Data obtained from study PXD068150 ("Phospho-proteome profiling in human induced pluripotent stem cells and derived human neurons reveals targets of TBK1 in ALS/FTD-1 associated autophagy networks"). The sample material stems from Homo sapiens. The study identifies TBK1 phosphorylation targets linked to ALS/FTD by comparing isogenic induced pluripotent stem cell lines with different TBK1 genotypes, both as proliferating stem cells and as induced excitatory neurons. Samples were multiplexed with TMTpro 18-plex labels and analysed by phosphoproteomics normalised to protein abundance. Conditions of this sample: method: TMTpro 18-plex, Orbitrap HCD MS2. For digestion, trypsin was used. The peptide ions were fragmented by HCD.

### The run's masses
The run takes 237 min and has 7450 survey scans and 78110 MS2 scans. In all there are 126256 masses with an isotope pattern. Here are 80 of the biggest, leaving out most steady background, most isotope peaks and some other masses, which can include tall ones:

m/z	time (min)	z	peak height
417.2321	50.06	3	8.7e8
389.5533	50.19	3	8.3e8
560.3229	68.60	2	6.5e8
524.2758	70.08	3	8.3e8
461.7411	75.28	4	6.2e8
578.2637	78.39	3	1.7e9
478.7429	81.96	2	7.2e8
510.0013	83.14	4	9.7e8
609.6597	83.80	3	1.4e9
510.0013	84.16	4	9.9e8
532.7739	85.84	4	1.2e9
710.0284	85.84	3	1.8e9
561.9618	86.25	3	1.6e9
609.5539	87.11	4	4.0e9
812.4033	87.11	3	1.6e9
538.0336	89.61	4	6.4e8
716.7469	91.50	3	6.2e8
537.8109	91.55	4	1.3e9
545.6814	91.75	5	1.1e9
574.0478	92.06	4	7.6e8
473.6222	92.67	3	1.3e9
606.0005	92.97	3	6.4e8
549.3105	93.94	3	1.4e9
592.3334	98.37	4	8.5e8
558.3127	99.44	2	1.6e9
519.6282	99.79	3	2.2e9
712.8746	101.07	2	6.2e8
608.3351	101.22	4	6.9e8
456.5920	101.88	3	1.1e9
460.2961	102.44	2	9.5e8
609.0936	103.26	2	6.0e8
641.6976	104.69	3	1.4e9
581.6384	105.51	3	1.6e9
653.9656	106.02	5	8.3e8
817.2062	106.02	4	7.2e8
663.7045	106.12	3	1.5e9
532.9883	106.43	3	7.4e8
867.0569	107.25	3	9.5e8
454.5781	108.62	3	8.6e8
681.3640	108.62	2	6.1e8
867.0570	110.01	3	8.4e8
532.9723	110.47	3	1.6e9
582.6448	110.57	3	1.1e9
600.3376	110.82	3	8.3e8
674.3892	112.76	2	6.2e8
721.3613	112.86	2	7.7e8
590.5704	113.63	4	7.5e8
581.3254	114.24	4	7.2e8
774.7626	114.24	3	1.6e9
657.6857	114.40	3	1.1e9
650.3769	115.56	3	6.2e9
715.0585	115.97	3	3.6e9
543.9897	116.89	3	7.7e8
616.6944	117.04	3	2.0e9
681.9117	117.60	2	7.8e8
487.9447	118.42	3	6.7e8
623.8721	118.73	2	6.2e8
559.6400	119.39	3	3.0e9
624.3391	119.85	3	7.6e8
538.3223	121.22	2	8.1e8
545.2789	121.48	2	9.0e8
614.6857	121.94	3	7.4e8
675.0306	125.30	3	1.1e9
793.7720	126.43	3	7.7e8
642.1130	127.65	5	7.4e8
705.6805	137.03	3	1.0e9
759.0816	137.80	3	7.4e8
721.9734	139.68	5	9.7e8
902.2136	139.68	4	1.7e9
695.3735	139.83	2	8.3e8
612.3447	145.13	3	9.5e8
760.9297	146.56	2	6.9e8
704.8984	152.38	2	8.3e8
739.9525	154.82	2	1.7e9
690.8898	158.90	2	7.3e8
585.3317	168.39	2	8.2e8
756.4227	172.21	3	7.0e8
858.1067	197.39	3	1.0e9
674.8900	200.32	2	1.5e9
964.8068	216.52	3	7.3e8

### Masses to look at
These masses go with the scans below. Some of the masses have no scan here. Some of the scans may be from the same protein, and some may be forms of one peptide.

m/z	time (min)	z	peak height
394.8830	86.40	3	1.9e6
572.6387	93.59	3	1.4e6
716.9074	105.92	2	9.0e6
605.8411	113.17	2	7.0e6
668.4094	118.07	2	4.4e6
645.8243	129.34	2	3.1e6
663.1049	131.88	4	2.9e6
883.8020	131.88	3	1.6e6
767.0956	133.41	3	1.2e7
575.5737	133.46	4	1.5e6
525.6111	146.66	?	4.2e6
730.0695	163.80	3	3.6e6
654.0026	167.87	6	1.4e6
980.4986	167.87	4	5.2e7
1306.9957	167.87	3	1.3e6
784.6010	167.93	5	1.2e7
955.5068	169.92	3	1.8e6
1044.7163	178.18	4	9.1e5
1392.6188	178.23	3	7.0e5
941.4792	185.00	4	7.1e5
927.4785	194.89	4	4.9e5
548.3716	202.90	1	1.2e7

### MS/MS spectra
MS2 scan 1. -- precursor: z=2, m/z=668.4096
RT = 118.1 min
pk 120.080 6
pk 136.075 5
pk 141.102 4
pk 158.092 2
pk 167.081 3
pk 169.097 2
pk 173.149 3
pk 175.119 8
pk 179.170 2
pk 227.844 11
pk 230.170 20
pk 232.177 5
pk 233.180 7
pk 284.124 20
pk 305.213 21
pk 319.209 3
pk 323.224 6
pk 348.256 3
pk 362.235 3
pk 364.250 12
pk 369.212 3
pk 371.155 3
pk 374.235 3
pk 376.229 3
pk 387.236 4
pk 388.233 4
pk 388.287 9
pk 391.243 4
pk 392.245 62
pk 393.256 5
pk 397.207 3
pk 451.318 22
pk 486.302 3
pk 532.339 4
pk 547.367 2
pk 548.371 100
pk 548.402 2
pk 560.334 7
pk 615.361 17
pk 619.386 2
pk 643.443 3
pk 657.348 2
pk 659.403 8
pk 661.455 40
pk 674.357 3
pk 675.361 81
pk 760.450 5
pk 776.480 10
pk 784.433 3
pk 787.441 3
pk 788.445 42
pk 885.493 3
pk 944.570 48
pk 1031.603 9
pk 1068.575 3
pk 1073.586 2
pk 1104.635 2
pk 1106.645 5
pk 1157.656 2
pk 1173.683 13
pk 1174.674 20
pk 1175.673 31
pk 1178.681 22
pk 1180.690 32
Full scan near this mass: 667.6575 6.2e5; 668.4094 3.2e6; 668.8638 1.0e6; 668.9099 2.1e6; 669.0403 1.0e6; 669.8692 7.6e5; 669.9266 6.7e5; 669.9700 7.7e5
Ranking: no confident match

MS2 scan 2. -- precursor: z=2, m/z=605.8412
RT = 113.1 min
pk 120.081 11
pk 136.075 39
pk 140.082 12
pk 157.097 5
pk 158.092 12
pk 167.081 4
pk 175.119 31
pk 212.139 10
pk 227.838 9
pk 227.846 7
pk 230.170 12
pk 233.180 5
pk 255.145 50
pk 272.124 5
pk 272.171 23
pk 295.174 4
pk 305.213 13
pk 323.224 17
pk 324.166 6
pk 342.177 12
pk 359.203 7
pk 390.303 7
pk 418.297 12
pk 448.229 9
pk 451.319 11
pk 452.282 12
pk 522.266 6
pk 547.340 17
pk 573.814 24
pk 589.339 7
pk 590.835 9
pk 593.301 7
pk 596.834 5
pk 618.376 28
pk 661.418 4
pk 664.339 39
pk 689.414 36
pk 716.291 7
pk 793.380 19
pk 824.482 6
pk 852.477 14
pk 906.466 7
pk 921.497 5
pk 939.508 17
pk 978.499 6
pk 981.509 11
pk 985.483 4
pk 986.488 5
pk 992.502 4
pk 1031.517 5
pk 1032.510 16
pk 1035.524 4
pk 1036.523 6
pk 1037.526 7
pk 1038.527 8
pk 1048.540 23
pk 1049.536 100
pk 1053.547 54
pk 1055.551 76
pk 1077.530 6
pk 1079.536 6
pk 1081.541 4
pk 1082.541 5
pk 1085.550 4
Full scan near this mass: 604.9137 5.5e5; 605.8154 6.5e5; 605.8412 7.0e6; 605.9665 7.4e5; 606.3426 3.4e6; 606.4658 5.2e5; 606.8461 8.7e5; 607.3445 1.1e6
Ranking:
- (+304.21)-LEAAYSPR, 0.99
Assignments: 136.075 (immonium Y), 158.092 (y1-NH3+), 175.119 (y1+), 255.145 (y2-NH3+), 272.124 (int EAA), 272.171 (y2+), 305.213 (tag ion), 342.177 (y3-NH3+), 359.203 (y3+), 390.303 (a1+), 418.297 (b1+), 522.266 (y4+), 547.340 (b2+), 593.301 (y5+), 596.834 (parent-H2O++), 618.376 (b3+), 661.418 (a4+), 664.339 (y6+), 689.414 (b4+), 793.380 (y7+), 824.482 (a5+), 852.477 (b5+), 921.497 (b6-H2O+), 939.508 (b6+)

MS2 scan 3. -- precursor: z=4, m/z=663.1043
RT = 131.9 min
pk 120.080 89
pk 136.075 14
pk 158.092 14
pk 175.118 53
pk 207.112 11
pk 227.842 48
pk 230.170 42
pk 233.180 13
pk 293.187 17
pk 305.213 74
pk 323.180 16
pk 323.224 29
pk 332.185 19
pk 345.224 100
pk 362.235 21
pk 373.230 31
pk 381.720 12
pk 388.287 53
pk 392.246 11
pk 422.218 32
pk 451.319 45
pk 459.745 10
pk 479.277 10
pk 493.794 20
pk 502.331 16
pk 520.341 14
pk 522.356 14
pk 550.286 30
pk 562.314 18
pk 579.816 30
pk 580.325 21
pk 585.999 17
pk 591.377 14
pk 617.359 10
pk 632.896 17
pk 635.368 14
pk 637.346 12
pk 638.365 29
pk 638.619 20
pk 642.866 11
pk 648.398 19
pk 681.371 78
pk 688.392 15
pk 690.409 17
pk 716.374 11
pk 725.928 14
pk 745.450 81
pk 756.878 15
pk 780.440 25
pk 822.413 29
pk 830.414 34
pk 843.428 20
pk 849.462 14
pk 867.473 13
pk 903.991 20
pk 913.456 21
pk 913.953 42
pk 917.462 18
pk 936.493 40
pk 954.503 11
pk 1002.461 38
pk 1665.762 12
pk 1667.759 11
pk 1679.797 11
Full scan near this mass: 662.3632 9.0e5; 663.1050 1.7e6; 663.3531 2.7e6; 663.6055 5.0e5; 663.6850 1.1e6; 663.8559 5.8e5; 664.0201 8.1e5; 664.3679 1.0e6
Ranking:
- (+304.21)-SSTTVSSFAN(+0.98)SK(+304.21)PGS(+79.97)AK(+304.21), 0.90
Assignments: 120.080 (immonium F), 305.213 (tag ion), 373.230 (y5-H3PO4++), 392.246 (b1+), 422.218 (y5++), 451.319 (y1+), 479.277 (b2+), 502.331 (int SK(+304.21)-H2O), 520.341 (int SK(+304.21)), 522.356 (y2+), 562.314 (b3-H2O+), 580.325 (b3+), 591.377 (y3-H3PO4+), 617.359 (int N(+0.98)SK(+304.21)-H2O), 632.896 (y7-H3PO4++), 635.368 (int N(+0.98)SK(+304.21)), 638.365 (y6++), 648.398 (y4-H3PO4+), 681.371 (b4+), 690.409 (y8-H3PO4++), 725.928 (y9-H3PO4++), 745.450 (y5-H3PO4+), 780.440 (b5+), 843.428 (y5+), 849.462 (b6-H2O+), 867.473 (b6+), 903.991 (b12++), 936.493 (b7-H2O+), 954.503 (b7+)

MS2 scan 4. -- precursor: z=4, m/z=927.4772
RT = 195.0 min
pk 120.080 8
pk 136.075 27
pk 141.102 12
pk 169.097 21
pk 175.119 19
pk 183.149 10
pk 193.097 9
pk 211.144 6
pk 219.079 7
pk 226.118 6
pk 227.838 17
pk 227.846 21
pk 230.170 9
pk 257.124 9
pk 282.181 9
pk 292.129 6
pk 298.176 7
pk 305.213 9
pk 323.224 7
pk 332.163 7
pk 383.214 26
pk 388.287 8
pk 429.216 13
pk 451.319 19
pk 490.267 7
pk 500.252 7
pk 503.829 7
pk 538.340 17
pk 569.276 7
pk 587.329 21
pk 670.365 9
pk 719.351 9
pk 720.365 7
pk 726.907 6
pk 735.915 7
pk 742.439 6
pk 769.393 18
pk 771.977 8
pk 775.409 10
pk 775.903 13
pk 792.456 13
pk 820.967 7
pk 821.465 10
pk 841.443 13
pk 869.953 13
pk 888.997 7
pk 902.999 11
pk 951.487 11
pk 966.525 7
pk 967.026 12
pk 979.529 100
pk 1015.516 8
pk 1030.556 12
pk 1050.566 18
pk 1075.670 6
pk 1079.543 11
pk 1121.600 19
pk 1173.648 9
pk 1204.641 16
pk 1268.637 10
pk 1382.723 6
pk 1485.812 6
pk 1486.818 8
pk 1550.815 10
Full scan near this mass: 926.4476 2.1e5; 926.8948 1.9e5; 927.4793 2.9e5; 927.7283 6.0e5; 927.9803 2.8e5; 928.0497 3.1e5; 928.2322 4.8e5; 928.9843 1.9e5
Ranking:
- (+304.21)-S(+79.97)K(+304.21)SLS(+79.97)PSLLGYQQPALM(+15.99)AAPLSLADAHR, 0.70
- (+304.21)-SK(+304.21)S(+79.97)LS(+79.97)PSLLGYQQPALM(+15.99)AAPLSLADAHR, 0.25
Localization is not certain.
Assignments for the leading candidate: 136.075 (immonium Y), 141.102 (int PA-CO), 169.097 (int PA), 175.119 (y1+), 183.149 (int PL-CO), 211.144 (int PL), 219.079 (int M(+15.99)A), 226.118 (int QP), 257.124 (int QQ), 282.181 (int PAL), 292.129 (int YQ), 298.176 (int PSL), 305.213 (tag ion), 332.163 (int ALM(+15.99)), 383.214 (y3+), 429.216 (int PALM(+15.99)), 490.267 (y9++), 500.252 (int PALM(+15.99)A), 503.829 (b4-H3PO4++), 569.276 (y5+), 587.329 (b5-H3PO4++), 719.351 (b7-H2O++), 735.915 (b8-H3PO4++), 769.393 (y7+), 775.409 (y15++), 775.903 (y15++ isotope), 792.456 (b9-H3PO4++), 820.967 (b10-H3PO4++), 821.465 (b10-H3PO4++ isotope), 841.443 (b9++), 869.953 (b10++), 951.487 (b11++), 966.525 (b12-H3PO4++), 967.026 (b12-H3PO4++ isotope), 979.529 (y9+), 1015.516 (b12++), 1030.556 (b13-H3PO4++), 1050.566 (y10+), 1079.543 (b13++), 1121.600 (y11+), 1173.648 (b5-H3PO4+), 1204.641 (y12-CH4SO+), 1268.637 (y12+), 1485.812 (y15-CH4SO+), 1486.818 (y15-CH4SO+ isotope)

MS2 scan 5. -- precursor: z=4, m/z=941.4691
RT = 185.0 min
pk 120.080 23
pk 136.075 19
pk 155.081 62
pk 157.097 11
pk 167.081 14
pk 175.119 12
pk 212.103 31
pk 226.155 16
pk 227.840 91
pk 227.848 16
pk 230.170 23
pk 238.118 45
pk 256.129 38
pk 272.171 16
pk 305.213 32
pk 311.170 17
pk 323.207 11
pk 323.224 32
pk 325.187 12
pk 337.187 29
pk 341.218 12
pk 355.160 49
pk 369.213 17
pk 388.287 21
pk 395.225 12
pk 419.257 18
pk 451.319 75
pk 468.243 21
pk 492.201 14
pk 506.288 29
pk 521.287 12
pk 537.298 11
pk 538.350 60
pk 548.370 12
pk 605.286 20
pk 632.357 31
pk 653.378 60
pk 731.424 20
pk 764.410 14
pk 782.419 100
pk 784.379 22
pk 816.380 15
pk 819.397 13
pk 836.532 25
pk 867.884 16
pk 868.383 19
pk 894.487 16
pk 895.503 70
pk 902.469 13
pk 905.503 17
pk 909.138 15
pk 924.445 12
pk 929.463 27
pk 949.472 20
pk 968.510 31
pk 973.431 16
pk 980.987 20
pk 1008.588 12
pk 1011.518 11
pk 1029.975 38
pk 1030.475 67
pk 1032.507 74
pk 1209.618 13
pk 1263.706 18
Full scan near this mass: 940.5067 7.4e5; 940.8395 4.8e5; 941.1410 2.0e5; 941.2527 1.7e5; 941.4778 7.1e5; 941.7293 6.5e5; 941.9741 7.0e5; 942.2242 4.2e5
Ranking:
- (+304.21)-NSPM(+15.99)AQT(+79.97)PPC(+57.02)HLPNIPGVTSPGTLIEDSK(+304.21), 0.98
Assignments: 238.118 (int PGT-H2O), 256.129 (int PGT), 305.213 (tag ion), 325.187 (int LPN), 369.213 (int PGTL), 419.257 (b1+), 451.319 (y1+), 492.201 (int PPC(+57.02)H), 506.288 (b2+), 538.350 (y2+), 605.286 (int PPC(+57.02)HL), 632.357 (y9++), 653.378 (y3+), 764.410 (y4-H2O+), 782.419 (y4+), 867.884 (b12++), 868.383 (b12++ isotope), 895.503 (y5+), 924.445 (b14-H3PO4++), 949.472 (b6+), 973.431 (b14++), 980.987 (b15-H3PO4++), 1008.588 (y6+), 1029.975 (b15++), 1030.475 (b15++ isotope), 1032.507 (b7-H3PO4+), 1263.706 (y9+)

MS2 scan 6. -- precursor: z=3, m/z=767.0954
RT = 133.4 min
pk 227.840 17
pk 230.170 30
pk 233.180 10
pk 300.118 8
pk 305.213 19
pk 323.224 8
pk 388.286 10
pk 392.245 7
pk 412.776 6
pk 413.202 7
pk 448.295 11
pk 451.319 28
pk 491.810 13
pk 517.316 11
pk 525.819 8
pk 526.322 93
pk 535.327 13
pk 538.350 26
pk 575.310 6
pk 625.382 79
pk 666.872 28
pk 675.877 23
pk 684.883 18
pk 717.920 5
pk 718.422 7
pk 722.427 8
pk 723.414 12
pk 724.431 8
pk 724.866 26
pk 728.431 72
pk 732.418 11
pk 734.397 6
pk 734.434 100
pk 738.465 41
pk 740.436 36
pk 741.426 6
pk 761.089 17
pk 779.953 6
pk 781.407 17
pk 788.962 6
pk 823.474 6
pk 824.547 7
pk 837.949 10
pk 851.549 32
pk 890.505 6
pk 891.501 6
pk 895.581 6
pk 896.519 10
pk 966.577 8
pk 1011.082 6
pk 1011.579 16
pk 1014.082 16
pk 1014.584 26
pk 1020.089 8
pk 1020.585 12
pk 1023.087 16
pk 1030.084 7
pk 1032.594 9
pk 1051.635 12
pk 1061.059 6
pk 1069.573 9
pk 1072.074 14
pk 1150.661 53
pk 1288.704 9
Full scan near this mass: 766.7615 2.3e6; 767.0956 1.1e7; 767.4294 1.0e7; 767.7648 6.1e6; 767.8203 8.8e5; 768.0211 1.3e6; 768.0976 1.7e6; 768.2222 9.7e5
Ranking:
- (+304.21)-SK(+304.21)ASS(+79.97)PSDIISSK(+304.21), 0.98
Assignments: 300.118 (int PSD), 305.213 (tag ion), 392.245 (b1+), 412.776 (b2++), 413.202 (int PSDI), 448.295 (b3++), 451.319 (y1+), 491.810 (b4++), 526.322 (b5-H3PO4++), 538.350 (y2+), 575.310 (b5++), 625.382 (y3+), 675.877 (b8-H3PO4++), 724.866 (b8++), 732.418 (b9-H3PO4++), 734.434 (parent-H3PO4+++), 738.465 (y4+), 761.089 (parent-H2O+++), 781.407 (b9++), 788.962 (b10-H3PO4++), 824.547 (b2+), 837.949 (b10++), 851.549 (y5+), 895.581 (b3+), 966.577 (y6+), 1051.635 (b5-H3PO4+), 1150.661 (y8+)

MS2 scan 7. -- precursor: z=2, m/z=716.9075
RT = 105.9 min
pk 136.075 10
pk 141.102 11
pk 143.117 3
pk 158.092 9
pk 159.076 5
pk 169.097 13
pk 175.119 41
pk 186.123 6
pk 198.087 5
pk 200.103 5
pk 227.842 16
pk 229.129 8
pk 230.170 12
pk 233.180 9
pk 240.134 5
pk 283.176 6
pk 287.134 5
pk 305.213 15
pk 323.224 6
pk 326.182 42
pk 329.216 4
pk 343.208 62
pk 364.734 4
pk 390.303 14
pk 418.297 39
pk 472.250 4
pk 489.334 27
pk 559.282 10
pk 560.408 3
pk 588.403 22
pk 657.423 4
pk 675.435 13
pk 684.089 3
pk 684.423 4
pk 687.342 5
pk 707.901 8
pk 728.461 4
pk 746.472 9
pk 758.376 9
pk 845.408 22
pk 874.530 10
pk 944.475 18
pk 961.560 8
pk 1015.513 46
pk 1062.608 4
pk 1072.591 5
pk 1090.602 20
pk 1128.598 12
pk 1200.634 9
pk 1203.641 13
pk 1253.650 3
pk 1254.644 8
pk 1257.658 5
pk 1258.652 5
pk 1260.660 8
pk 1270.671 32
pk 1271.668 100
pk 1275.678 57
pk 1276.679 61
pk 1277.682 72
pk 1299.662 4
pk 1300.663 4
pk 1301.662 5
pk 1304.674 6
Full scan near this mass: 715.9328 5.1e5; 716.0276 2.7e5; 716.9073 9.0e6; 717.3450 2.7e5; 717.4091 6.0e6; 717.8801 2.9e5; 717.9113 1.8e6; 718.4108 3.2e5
Ranking:
- (+304.21)-LAVSAQSEPAR, 0.99
Assignments: 141.102 (int PA-CO), 158.092 (y1-NH3+), 159.076 (int SA), 169.097 (int PA), 175.119 (y1+), 200.103 (int AQ), 229.129 (y2-NH3+), 287.134 (int SAQ), 305.213 (tag ion), 326.182 (y3-NH3+), 343.208 (y3+), 390.303 (a1+), 418.297 (b1+), 472.250 (y4+), 489.334 (b2+), 559.282 (y5+), 560.408 (a3+), 588.403 (b3+), 657.423 (b4-H2O+), 675.435 (b4+), 687.342 (y6+), 707.901 (parent-H2O++), 728.461 (b5-H2O+), 746.472 (b5+), 758.376 (y7+), 845.408 (y8+), 874.530 (b6+), 944.475 (y9+), 961.560 (b7+), 1015.513 (y10+), 1062.608 (a8+), 1072.591 (b8-H2O+), 1090.602 (b8+)

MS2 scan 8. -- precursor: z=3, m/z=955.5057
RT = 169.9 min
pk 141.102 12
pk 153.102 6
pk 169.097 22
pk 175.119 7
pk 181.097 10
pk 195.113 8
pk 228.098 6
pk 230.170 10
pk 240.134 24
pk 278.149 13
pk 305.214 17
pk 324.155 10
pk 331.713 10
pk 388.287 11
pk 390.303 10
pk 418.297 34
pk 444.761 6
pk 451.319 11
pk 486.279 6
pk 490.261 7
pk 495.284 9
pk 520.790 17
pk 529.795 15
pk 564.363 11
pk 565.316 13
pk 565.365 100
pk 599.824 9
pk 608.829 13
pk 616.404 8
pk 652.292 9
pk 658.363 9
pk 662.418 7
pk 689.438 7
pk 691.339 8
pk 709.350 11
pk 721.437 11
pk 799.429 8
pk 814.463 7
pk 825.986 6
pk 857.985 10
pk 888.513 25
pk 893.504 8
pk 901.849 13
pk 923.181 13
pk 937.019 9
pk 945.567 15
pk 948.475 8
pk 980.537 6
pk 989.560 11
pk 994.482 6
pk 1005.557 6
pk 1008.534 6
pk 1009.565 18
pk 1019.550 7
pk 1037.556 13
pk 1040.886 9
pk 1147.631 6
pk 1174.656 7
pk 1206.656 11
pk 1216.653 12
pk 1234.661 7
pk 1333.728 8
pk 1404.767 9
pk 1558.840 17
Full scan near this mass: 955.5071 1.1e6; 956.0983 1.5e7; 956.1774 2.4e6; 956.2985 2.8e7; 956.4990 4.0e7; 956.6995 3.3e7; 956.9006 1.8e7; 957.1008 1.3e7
Ranking: not identified

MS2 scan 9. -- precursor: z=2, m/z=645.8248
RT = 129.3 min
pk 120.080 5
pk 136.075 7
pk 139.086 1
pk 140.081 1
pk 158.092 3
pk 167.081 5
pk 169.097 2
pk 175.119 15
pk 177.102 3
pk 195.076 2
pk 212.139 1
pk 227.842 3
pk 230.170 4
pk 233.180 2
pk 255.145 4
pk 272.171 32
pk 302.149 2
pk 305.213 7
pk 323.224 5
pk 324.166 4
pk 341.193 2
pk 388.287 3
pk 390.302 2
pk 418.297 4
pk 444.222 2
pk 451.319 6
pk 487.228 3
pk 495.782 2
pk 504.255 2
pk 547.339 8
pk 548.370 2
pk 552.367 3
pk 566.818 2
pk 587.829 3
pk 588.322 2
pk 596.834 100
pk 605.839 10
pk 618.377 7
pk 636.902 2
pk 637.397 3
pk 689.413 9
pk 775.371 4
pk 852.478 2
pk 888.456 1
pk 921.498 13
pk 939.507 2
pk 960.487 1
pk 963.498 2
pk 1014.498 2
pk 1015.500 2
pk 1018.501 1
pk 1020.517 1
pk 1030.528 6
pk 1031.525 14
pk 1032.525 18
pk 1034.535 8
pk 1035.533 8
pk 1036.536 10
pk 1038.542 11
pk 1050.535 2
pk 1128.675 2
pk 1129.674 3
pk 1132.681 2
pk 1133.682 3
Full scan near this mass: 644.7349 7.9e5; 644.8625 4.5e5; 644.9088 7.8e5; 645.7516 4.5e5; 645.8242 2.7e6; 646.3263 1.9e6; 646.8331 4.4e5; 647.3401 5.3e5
Against scan 2, the neutral mass is about 79.97 Da heavier. Shared peaks include scan 2's b1+, b2+, b3+, b4+, b5+, y1+ and y2+.
Ranking:
- (+304.21)-LEAAYS(+79.97)PR, 0.99
Assignments: 136.075 (immonium Y), 158.092 (y1-NH3+), 175.119 (y1+), 255.145 (y2-NH3+), 272.171 (y2+), 305.213 (tag ion), 341.193 (y3-H3PO4+), 390.302 (a1+), 418.297 (b1+), 504.255 (y4-H3PO4+), 547.339 (b2+), 596.834 (parent-H3PO4++), 618.377 (b3+), 689.413 (b4+), 775.371 (y7-H3PO4+), 852.478 (b5+), 921.498 (b6-H3PO4+)

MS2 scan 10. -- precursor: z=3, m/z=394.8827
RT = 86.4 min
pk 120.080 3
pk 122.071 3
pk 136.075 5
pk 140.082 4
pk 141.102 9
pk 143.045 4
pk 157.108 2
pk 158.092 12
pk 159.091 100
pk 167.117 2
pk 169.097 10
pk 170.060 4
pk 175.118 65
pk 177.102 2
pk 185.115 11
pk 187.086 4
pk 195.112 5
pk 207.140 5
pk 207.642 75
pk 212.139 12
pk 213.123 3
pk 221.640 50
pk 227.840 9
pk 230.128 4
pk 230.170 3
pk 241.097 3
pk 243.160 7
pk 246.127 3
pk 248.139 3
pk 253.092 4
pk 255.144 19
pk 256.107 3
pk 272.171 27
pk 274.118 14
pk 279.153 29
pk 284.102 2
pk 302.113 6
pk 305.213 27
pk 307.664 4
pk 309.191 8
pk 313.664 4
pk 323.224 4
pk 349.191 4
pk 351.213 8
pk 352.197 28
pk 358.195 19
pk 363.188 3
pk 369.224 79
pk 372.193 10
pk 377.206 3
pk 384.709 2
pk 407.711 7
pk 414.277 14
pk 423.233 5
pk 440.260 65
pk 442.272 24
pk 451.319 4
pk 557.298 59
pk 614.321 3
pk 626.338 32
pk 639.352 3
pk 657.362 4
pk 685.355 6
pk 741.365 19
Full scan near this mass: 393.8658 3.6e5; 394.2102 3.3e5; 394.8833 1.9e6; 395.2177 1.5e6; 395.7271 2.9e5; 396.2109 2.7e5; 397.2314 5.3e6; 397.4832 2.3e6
Ranking:
- (+304.21)-HDWAPPR, 0.99
Assignments: 141.102 (int AP-CO), 157.108 (y1-H2O+), 158.092 (y1-NH3+), 159.091 (immonium W), 167.117 (int PP-CO), 169.097 (int AP), 175.118 (y1+), 185.115 (y3++), 195.112 (int PP), 221.640 (b1++), 255.144 (y2-NH3+), 272.171 (y2+), 274.118 (int DW-CO), 279.153 (b2++), 302.113 (int DW), 305.213 (tag ion), 351.213 (y3-H2O+), 352.197 (y3-NH3+), 363.188 (b3-H2O++), 369.224 (y3+), 372.193 (b3++), 407.711 (b4++), 414.277 (a1+), 423.233 (y4-NH3+), 440.260 (y4+), 442.272 (b1+), 557.298 (b2+), 626.338 (y5+), 741.365 (y6+)

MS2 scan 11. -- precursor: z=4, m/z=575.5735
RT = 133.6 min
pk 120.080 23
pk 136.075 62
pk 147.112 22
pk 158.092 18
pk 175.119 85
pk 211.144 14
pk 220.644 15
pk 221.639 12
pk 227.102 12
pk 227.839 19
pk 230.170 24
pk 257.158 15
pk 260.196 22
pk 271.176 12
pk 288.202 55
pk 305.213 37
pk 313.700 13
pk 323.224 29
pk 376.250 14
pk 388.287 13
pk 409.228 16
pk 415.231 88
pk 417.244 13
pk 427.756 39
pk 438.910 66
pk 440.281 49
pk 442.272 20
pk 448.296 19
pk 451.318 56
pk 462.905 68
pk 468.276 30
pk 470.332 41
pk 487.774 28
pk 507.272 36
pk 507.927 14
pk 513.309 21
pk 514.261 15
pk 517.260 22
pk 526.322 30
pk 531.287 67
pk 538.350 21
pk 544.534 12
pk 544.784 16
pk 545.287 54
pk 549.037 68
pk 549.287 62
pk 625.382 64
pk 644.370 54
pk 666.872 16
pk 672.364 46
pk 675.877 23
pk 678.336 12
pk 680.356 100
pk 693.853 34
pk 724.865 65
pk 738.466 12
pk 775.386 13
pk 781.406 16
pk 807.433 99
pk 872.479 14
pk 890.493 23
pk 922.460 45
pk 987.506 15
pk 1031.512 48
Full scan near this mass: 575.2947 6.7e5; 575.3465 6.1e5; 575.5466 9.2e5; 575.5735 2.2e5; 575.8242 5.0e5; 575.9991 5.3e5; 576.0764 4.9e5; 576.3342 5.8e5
The same neutral mass as scan 6, in a different charge state and at about the same time. Recurring here: that scan's b3++, b8++, b9++, y1+, y2+, y3+ and y4+.
Ranking:
- (+304.21)-SK(+304.21)ASS(+79.97)PSDIISSK(+304.21), 0.75
- (+304.21)-SK(+304.21)AS(+79.97)SPSDIISSK(+304.21), 0.20
Localization is not certain.
Assignments for the leading candidate: 305.213 (tag ion), 448.296 (b3++), 451.318 (y1+), 526.322 (b5-H3PO4++), 538.350 (y2+), 625.382 (y3+), 675.877 (b8-H3PO4++), 724.865 (b8++), 738.466 (y4+), 781.406 (b9++)

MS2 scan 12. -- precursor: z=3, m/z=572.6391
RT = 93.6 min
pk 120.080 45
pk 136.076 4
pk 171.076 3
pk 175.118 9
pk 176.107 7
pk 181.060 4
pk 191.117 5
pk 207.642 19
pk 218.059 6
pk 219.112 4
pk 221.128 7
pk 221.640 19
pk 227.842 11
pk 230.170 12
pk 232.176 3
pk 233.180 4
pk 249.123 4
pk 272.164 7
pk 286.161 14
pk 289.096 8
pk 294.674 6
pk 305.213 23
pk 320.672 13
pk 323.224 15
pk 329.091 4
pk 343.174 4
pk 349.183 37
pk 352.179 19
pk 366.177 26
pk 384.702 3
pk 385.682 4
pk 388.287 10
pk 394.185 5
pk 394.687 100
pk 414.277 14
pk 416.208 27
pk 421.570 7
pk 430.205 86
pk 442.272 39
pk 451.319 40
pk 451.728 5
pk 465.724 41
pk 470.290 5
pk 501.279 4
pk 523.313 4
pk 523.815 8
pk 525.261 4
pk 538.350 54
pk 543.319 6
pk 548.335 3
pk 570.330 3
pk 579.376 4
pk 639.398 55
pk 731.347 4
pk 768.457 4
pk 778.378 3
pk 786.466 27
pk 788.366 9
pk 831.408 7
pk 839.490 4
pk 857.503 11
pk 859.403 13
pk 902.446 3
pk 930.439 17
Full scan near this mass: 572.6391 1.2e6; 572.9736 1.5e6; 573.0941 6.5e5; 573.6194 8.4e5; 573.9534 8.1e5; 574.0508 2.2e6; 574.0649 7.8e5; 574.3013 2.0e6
Ranking:
- (+304.21)-HEC(+57.02)GAAFTSK(+304.21), 0.99
Assignments: 120.080 (immonium F), 191.117 (int AF-CO), 218.059 (int C(+57.02)G), 219.112 (int AF), 221.128 (int FT-CO), 221.640 (b1++), 249.123 (int FT), 286.161 (b2++), 289.096 (int C(+57.02)GA), 305.213 (tag ion), 366.177 (b3++), 385.682 (b4-H2O++), 394.687 (b4++), 414.277 (a1+), 430.205 (b5++), 442.272 (b1+), 451.319 (y1+), 465.724 (b6++), 538.350 (y2+), 543.319 (a2+), 639.398 (y3+), 731.347 (b3+), 768.457 (y4-H2O+), 786.466 (y4+), 788.366 (b4+), 831.408 (a5+), 839.490 (y5-H2O+), 857.503 (y5+), 859.403 (b5+), 902.446 (a6+), 930.439 (b6+)

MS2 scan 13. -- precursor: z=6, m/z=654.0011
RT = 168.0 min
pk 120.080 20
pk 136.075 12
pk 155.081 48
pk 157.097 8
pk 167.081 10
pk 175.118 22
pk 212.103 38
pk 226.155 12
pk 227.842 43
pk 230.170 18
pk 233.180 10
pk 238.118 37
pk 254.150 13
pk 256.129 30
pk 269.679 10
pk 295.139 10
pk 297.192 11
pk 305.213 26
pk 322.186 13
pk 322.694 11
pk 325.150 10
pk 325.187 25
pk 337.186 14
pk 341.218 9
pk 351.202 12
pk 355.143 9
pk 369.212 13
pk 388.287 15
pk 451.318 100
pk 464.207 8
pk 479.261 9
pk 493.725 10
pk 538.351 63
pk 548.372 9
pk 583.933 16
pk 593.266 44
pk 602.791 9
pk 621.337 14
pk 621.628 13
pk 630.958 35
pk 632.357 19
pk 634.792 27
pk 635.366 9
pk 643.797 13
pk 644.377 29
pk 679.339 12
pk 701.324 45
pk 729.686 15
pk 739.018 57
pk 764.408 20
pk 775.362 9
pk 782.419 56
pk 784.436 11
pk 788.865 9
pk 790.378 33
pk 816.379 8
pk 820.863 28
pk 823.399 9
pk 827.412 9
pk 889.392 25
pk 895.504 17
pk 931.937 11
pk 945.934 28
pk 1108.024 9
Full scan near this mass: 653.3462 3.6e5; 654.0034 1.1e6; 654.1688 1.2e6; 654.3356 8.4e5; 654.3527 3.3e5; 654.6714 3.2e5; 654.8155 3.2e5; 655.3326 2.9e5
Relative to scan 5, this peptide measures about 156.12 Da heavier. The peaks in common include scan 5's y1+, y2+, y4+, y5+ and y9++. Moved by the same mass, divided by the ion's charge: scan 5's b12++ to 945.934 (b13++ here), b15++ to 1108.024 (b16++ here).
Ranking:
- (+304.21)-RNS(+79.97)PM(+15.99)AQTPPC(+57.02)HLPNIPGVTSPGTLIEDSK(+304.21), 0.98
Assignments: 155.081 (int PG), 157.097 (int GV), 212.103 (int PN), 238.118 (int PGT-H2O), 254.150 (int PGV), 256.129 (int PGT), 269.679 (y2++), 305.213 (tag ion), 322.694 (b3-H3PO4++), 325.187 (int LPN), 355.143 (int PPC(+57.02)), 369.212 (int PGTL), 451.318 (y1+), 479.261 (int PNIPG), 493.725 (b5++), 538.351 (y2+), 593.266 (b7++), 630.958 (b13+++), 632.357 (y9++), 634.792 (b8-H2O++), 635.366 (y3-H2O+), 643.797 (b8++), 644.377 (b3-H3PO4+), 701.324 (b15+++), 739.018 (b16+++), 764.408 (y4-H2O+), 782.419 (y4+), 790.378 (b18+++), 820.863 (b11++), 823.399 (b19+++), 889.392 (b12++), 895.504 (y5+), 945.934 (b13++), 1108.024 (b16++)

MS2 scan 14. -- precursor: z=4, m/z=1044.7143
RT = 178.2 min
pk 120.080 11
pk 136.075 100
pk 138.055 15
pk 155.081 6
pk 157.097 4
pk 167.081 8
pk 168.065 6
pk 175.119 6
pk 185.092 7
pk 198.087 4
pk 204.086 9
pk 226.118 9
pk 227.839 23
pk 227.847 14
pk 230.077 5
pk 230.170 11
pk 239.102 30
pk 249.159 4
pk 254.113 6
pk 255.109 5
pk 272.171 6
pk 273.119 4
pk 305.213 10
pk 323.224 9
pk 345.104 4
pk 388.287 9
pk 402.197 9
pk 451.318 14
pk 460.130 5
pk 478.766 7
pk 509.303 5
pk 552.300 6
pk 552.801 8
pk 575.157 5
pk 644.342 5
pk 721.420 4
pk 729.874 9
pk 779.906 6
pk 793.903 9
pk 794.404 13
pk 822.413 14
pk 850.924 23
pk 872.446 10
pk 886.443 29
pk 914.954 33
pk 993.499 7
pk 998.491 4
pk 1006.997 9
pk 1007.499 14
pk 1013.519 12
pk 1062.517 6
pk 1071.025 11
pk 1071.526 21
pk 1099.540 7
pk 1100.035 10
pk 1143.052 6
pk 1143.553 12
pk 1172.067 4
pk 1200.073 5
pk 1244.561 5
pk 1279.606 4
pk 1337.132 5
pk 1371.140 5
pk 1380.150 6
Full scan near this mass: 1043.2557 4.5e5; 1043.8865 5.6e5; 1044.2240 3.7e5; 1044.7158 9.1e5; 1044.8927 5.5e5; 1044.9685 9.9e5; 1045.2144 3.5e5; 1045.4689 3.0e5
Ranking:
- (+304.21)-GFGSFRFPSGNQGGAGPSQGSGGGTGGSVYTEDNDDDLYG, 0.90
Assignments: 120.080 (immonium F), 136.075 (immonium Y), 155.081 (int GP), 157.097 (int PS-CO), 167.081 (int PS-H2O), 185.092 (int PS), 226.118 (int AGP), 230.077 (int DN), 239.102 (y2+), 255.109 (int SQG-H2O), 273.119 (int SQG), 305.213 (tag ion), 345.104 (int DND), 460.130 (int DNDD), 478.766 (b6++), 509.303 (b2+), 552.300 (b7++), 552.801 (b7++ isotope), 644.342 (b9++), 729.874 (b11++), 793.903 (b12++), 794.404 (b12++ isotope), 822.413 (b13++), 850.924 (b14++), 886.443 (b15++), 914.954 (b16++), 998.491 (b18-NH3++), 1006.997 (b18++), 1007.499 (b18++ isotope), 1062.517 (b19-NH3++), 1071.025 (b19++), 1071.526 (b19++ isotope), 1099.540 (b20++), 1100.035 (b20++ isotope), 1143.052 (b21++), 1143.553 (b21++ isotope), 1200.073 (b23++), 1371.140 (b28-NH3++)

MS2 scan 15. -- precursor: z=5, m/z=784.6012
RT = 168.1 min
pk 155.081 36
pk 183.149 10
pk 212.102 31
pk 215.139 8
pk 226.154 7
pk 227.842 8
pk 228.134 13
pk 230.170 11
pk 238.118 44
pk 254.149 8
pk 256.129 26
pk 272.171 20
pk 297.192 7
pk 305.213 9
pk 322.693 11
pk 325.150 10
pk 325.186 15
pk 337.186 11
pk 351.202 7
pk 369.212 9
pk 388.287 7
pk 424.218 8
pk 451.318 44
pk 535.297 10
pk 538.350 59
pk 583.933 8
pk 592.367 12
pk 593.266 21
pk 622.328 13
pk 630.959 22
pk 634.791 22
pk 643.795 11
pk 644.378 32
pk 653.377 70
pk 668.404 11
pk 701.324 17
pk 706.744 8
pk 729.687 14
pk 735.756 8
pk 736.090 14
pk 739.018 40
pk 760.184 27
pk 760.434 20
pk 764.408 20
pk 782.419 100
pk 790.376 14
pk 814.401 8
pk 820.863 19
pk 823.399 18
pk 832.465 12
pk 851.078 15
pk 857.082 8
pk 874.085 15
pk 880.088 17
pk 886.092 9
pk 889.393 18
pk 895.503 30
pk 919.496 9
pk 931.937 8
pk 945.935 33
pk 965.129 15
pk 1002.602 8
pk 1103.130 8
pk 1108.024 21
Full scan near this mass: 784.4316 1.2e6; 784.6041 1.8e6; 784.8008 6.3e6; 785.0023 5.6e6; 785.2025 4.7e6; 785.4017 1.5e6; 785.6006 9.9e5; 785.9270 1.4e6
The same neutral mass as scan 13, in a different charge state and at about the same time. Shared peaks include scan 13's b16++, b16+++, b18+++, b19+++, y1+, y2+, y4+ and y5+.
Ranking:
- (+304.21)-RNS(+79.97)PM(+15.99)AQTPPC(+57.02)HLPNIPGVTSPGTLIEDSK(+304.21), 0.95
Assignments: 155.081 (int PG), 212.102 (int PN), 215.139 (int TL), 228.134 (int NI), 238.118 (int PGT-H2O), 254.149 (int PGV), 256.129 (int PGT), 305.213 (tag ion), 322.693 (b3-H3PO4++), 325.186 (int LPN), 369.212 (int PGTL), 424.218 (int QTPP), 451.318 (y1+), 538.350 (y2+), 593.266 (b7++), 630.959 (b13+++), 634.791 (b8-H2O++), 643.795 (b8++), 644.378 (b3-H3PO4+), 653.377 (y3+), 701.324 (b15+++), 739.018 (b16+++), 764.408 (y4-H2O+), 782.419 (y4+), 790.376 (b18+++), 820.863 (b11++), 823.399 (b19+++), 857.082 (b20+++), 886.092 (b21+++), 889.393 (b12++), 895.503 (y5+), 945.935 (b13++), 1108.024 (b16++)

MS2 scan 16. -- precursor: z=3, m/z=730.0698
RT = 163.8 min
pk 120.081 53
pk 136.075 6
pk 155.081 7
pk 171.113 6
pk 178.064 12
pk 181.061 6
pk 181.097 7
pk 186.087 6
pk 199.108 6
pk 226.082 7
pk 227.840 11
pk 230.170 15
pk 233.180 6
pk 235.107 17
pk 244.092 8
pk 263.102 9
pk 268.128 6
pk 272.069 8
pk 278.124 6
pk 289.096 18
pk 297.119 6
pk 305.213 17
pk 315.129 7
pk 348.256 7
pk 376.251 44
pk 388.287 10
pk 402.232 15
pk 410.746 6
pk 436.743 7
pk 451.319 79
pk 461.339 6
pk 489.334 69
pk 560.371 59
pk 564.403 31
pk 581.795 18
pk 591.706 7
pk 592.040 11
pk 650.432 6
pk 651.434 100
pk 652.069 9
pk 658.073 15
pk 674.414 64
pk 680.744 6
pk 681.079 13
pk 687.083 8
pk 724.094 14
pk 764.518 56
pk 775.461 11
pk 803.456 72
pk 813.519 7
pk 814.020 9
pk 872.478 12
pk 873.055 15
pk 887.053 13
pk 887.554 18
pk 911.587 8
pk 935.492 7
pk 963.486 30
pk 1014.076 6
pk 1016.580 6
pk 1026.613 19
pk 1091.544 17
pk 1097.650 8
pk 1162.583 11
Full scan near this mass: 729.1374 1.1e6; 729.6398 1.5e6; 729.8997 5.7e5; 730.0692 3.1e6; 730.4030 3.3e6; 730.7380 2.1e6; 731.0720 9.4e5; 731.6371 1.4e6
Ranking:
- (+304.21)-AIANEC(+57.02)QAN(+0.98)FISIK(+304.21), 0.99
Assignments: 120.081 (immonium F), 186.087 (int AN), 226.082 (int NE-H2O), 235.107 (int N(+0.98)F-CO), 244.092 (int NE), 263.102 (int N(+0.98)F), 289.096 (int C(+57.02)Q), 297.119 (int ANE-H2O), 305.213 (tag ion), 315.129 (int ANE), 348.256 (a1+), 376.251 (b1+), 451.319 (y1+), 461.339 (a2+), 489.334 (b2+), 560.371 (b3+), 564.403 (y2+), 651.434 (y3+), 674.414 (b4+), 764.518 (y4+), 775.461 (a5+), 803.456 (b5+), 911.587 (y5+), 935.492 (a6+), 963.486 (b6+), 1026.613 (y6+), 1091.544 (b7+), 1097.650 (y7+), 1162.583 (b8+)

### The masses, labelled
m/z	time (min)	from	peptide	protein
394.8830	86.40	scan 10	(+304.21)-HDWAPPR	ZNF608 (or a close relative)
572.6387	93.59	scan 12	(+304.21)-HEC(+57.02)GAAFTSK(+304.21)	CUL4B (or a close relative)
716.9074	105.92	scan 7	(+304.21)-LAVSAQSEPAR	UTP20
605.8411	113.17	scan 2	(+304.21)-LEAAYSPR	UTP20
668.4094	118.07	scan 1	unlabelled	-
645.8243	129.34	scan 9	(+304.21)-LEAAYS(+79.97)PR	UTP20
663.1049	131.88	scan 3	(+304.21)-SSTTVSSFAN(+0.98)SK(+304.21)PGS(+79.97)AK(+304.21)	CUL4B
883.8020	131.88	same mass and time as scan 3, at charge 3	(+304.21)-SSTTVSSFAN(+0.98)SK(+304.21)PGS(+79.97)AK(+304.21)	CUL4B
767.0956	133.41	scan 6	(+304.21)-SK(+304.21)ASS(+79.97)PSDIISSK(+304.21)	ZNF608
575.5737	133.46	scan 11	(+304.21)-SK(+304.21)ASS(+79.97)PSDIISSK(+304.21) (site uncertain)	ZNF608
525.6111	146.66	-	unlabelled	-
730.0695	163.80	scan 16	(+304.21)-AIANEC(+57.02)QAN(+0.98)FISIK(+304.21)	VCP
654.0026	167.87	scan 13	(+304.21)-RNS(+79.97)PM(+15.99)AQTPPC(+57.02)HLPNIPGVTSPGTLIEDSK(+304.21)	EIF4EBP2
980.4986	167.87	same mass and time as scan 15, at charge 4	(+304.21)-RNS(+79.97)PM(+15.99)AQTPPC(+57.02)HLPNIPGVTSPGTLIEDSK(+304.21)	EIF4EBP2
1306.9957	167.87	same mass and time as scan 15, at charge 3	(+304.21)-RNS(+79.97)PM(+15.99)AQTPPC(+57.02)HLPNIPGVTSPGTLIEDSK(+304.21)	EIF4EBP2
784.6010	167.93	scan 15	(+304.21)-RNS(+79.97)PM(+15.99)AQTPPC(+57.02)HLPNIPGVTSPGTLIEDSK(+304.21)	EIF4EBP2
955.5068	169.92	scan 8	unlabelled	-
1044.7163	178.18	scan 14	(+304.21)-GFGSFRFPSGNQGGAGPSQGSGGGTGGSVYTEDNDDDLYG	VCP
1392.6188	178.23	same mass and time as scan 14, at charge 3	(+304.21)-GFGSFRFPSGNQGGAGPSQGSGGGTGGSVYTEDNDDDLYG	VCP
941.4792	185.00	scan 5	(+304.21)-NSPM(+15.99)AQT(+79.97)PPC(+57.02)HLPNIPGVTSPGTLIEDSK(+304.21)	EIF4EBP2
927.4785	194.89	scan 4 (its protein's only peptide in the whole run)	(+304.21)-S(+79.97)K(+304.21)SLS(+79.97)PSLLGYQQPALM(+15.99)AAPLSLADAHR (site uncertain)	NFATC2 (rests on one peptide)
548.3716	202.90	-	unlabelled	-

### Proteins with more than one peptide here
- Scans 2, 7 and 9: 2 peptides of Small subunit processome component 20 homolog (UTP20, O75691). These scans cover residues 2251-2261 and 2632-2639 of its 2785 residues.
- Scans 3 and 12: 2 peptides of Cullin-4B (CUL4B, Q13620). These scans cover residues 179-195 and 635-644 of its 913 residues. 1 of the peptides could also come from a close relative.
- Scans 5, 13 and 15: 2 peptides of Eukaryotic translation initiation factor 4E-binding protein 2 (EIF4EBP2, Q13542). These scans cover residues 63-92 of its 120 residues.
- Scans 6, 10 and 11: 2 peptides of Zinc finger protein 608 (ZNF608, Q9ULD9). These scans cover residues 411-417 and 960-972 of its 1512 residues. 1 of the peptides could also come from a close relative.
- Scans 14 and 16: 2 peptides of Transitional endoplasmic reticulum ATPase (VCP, P55072). These scans cover residues 530-543 and 767-806 of its 806 residues.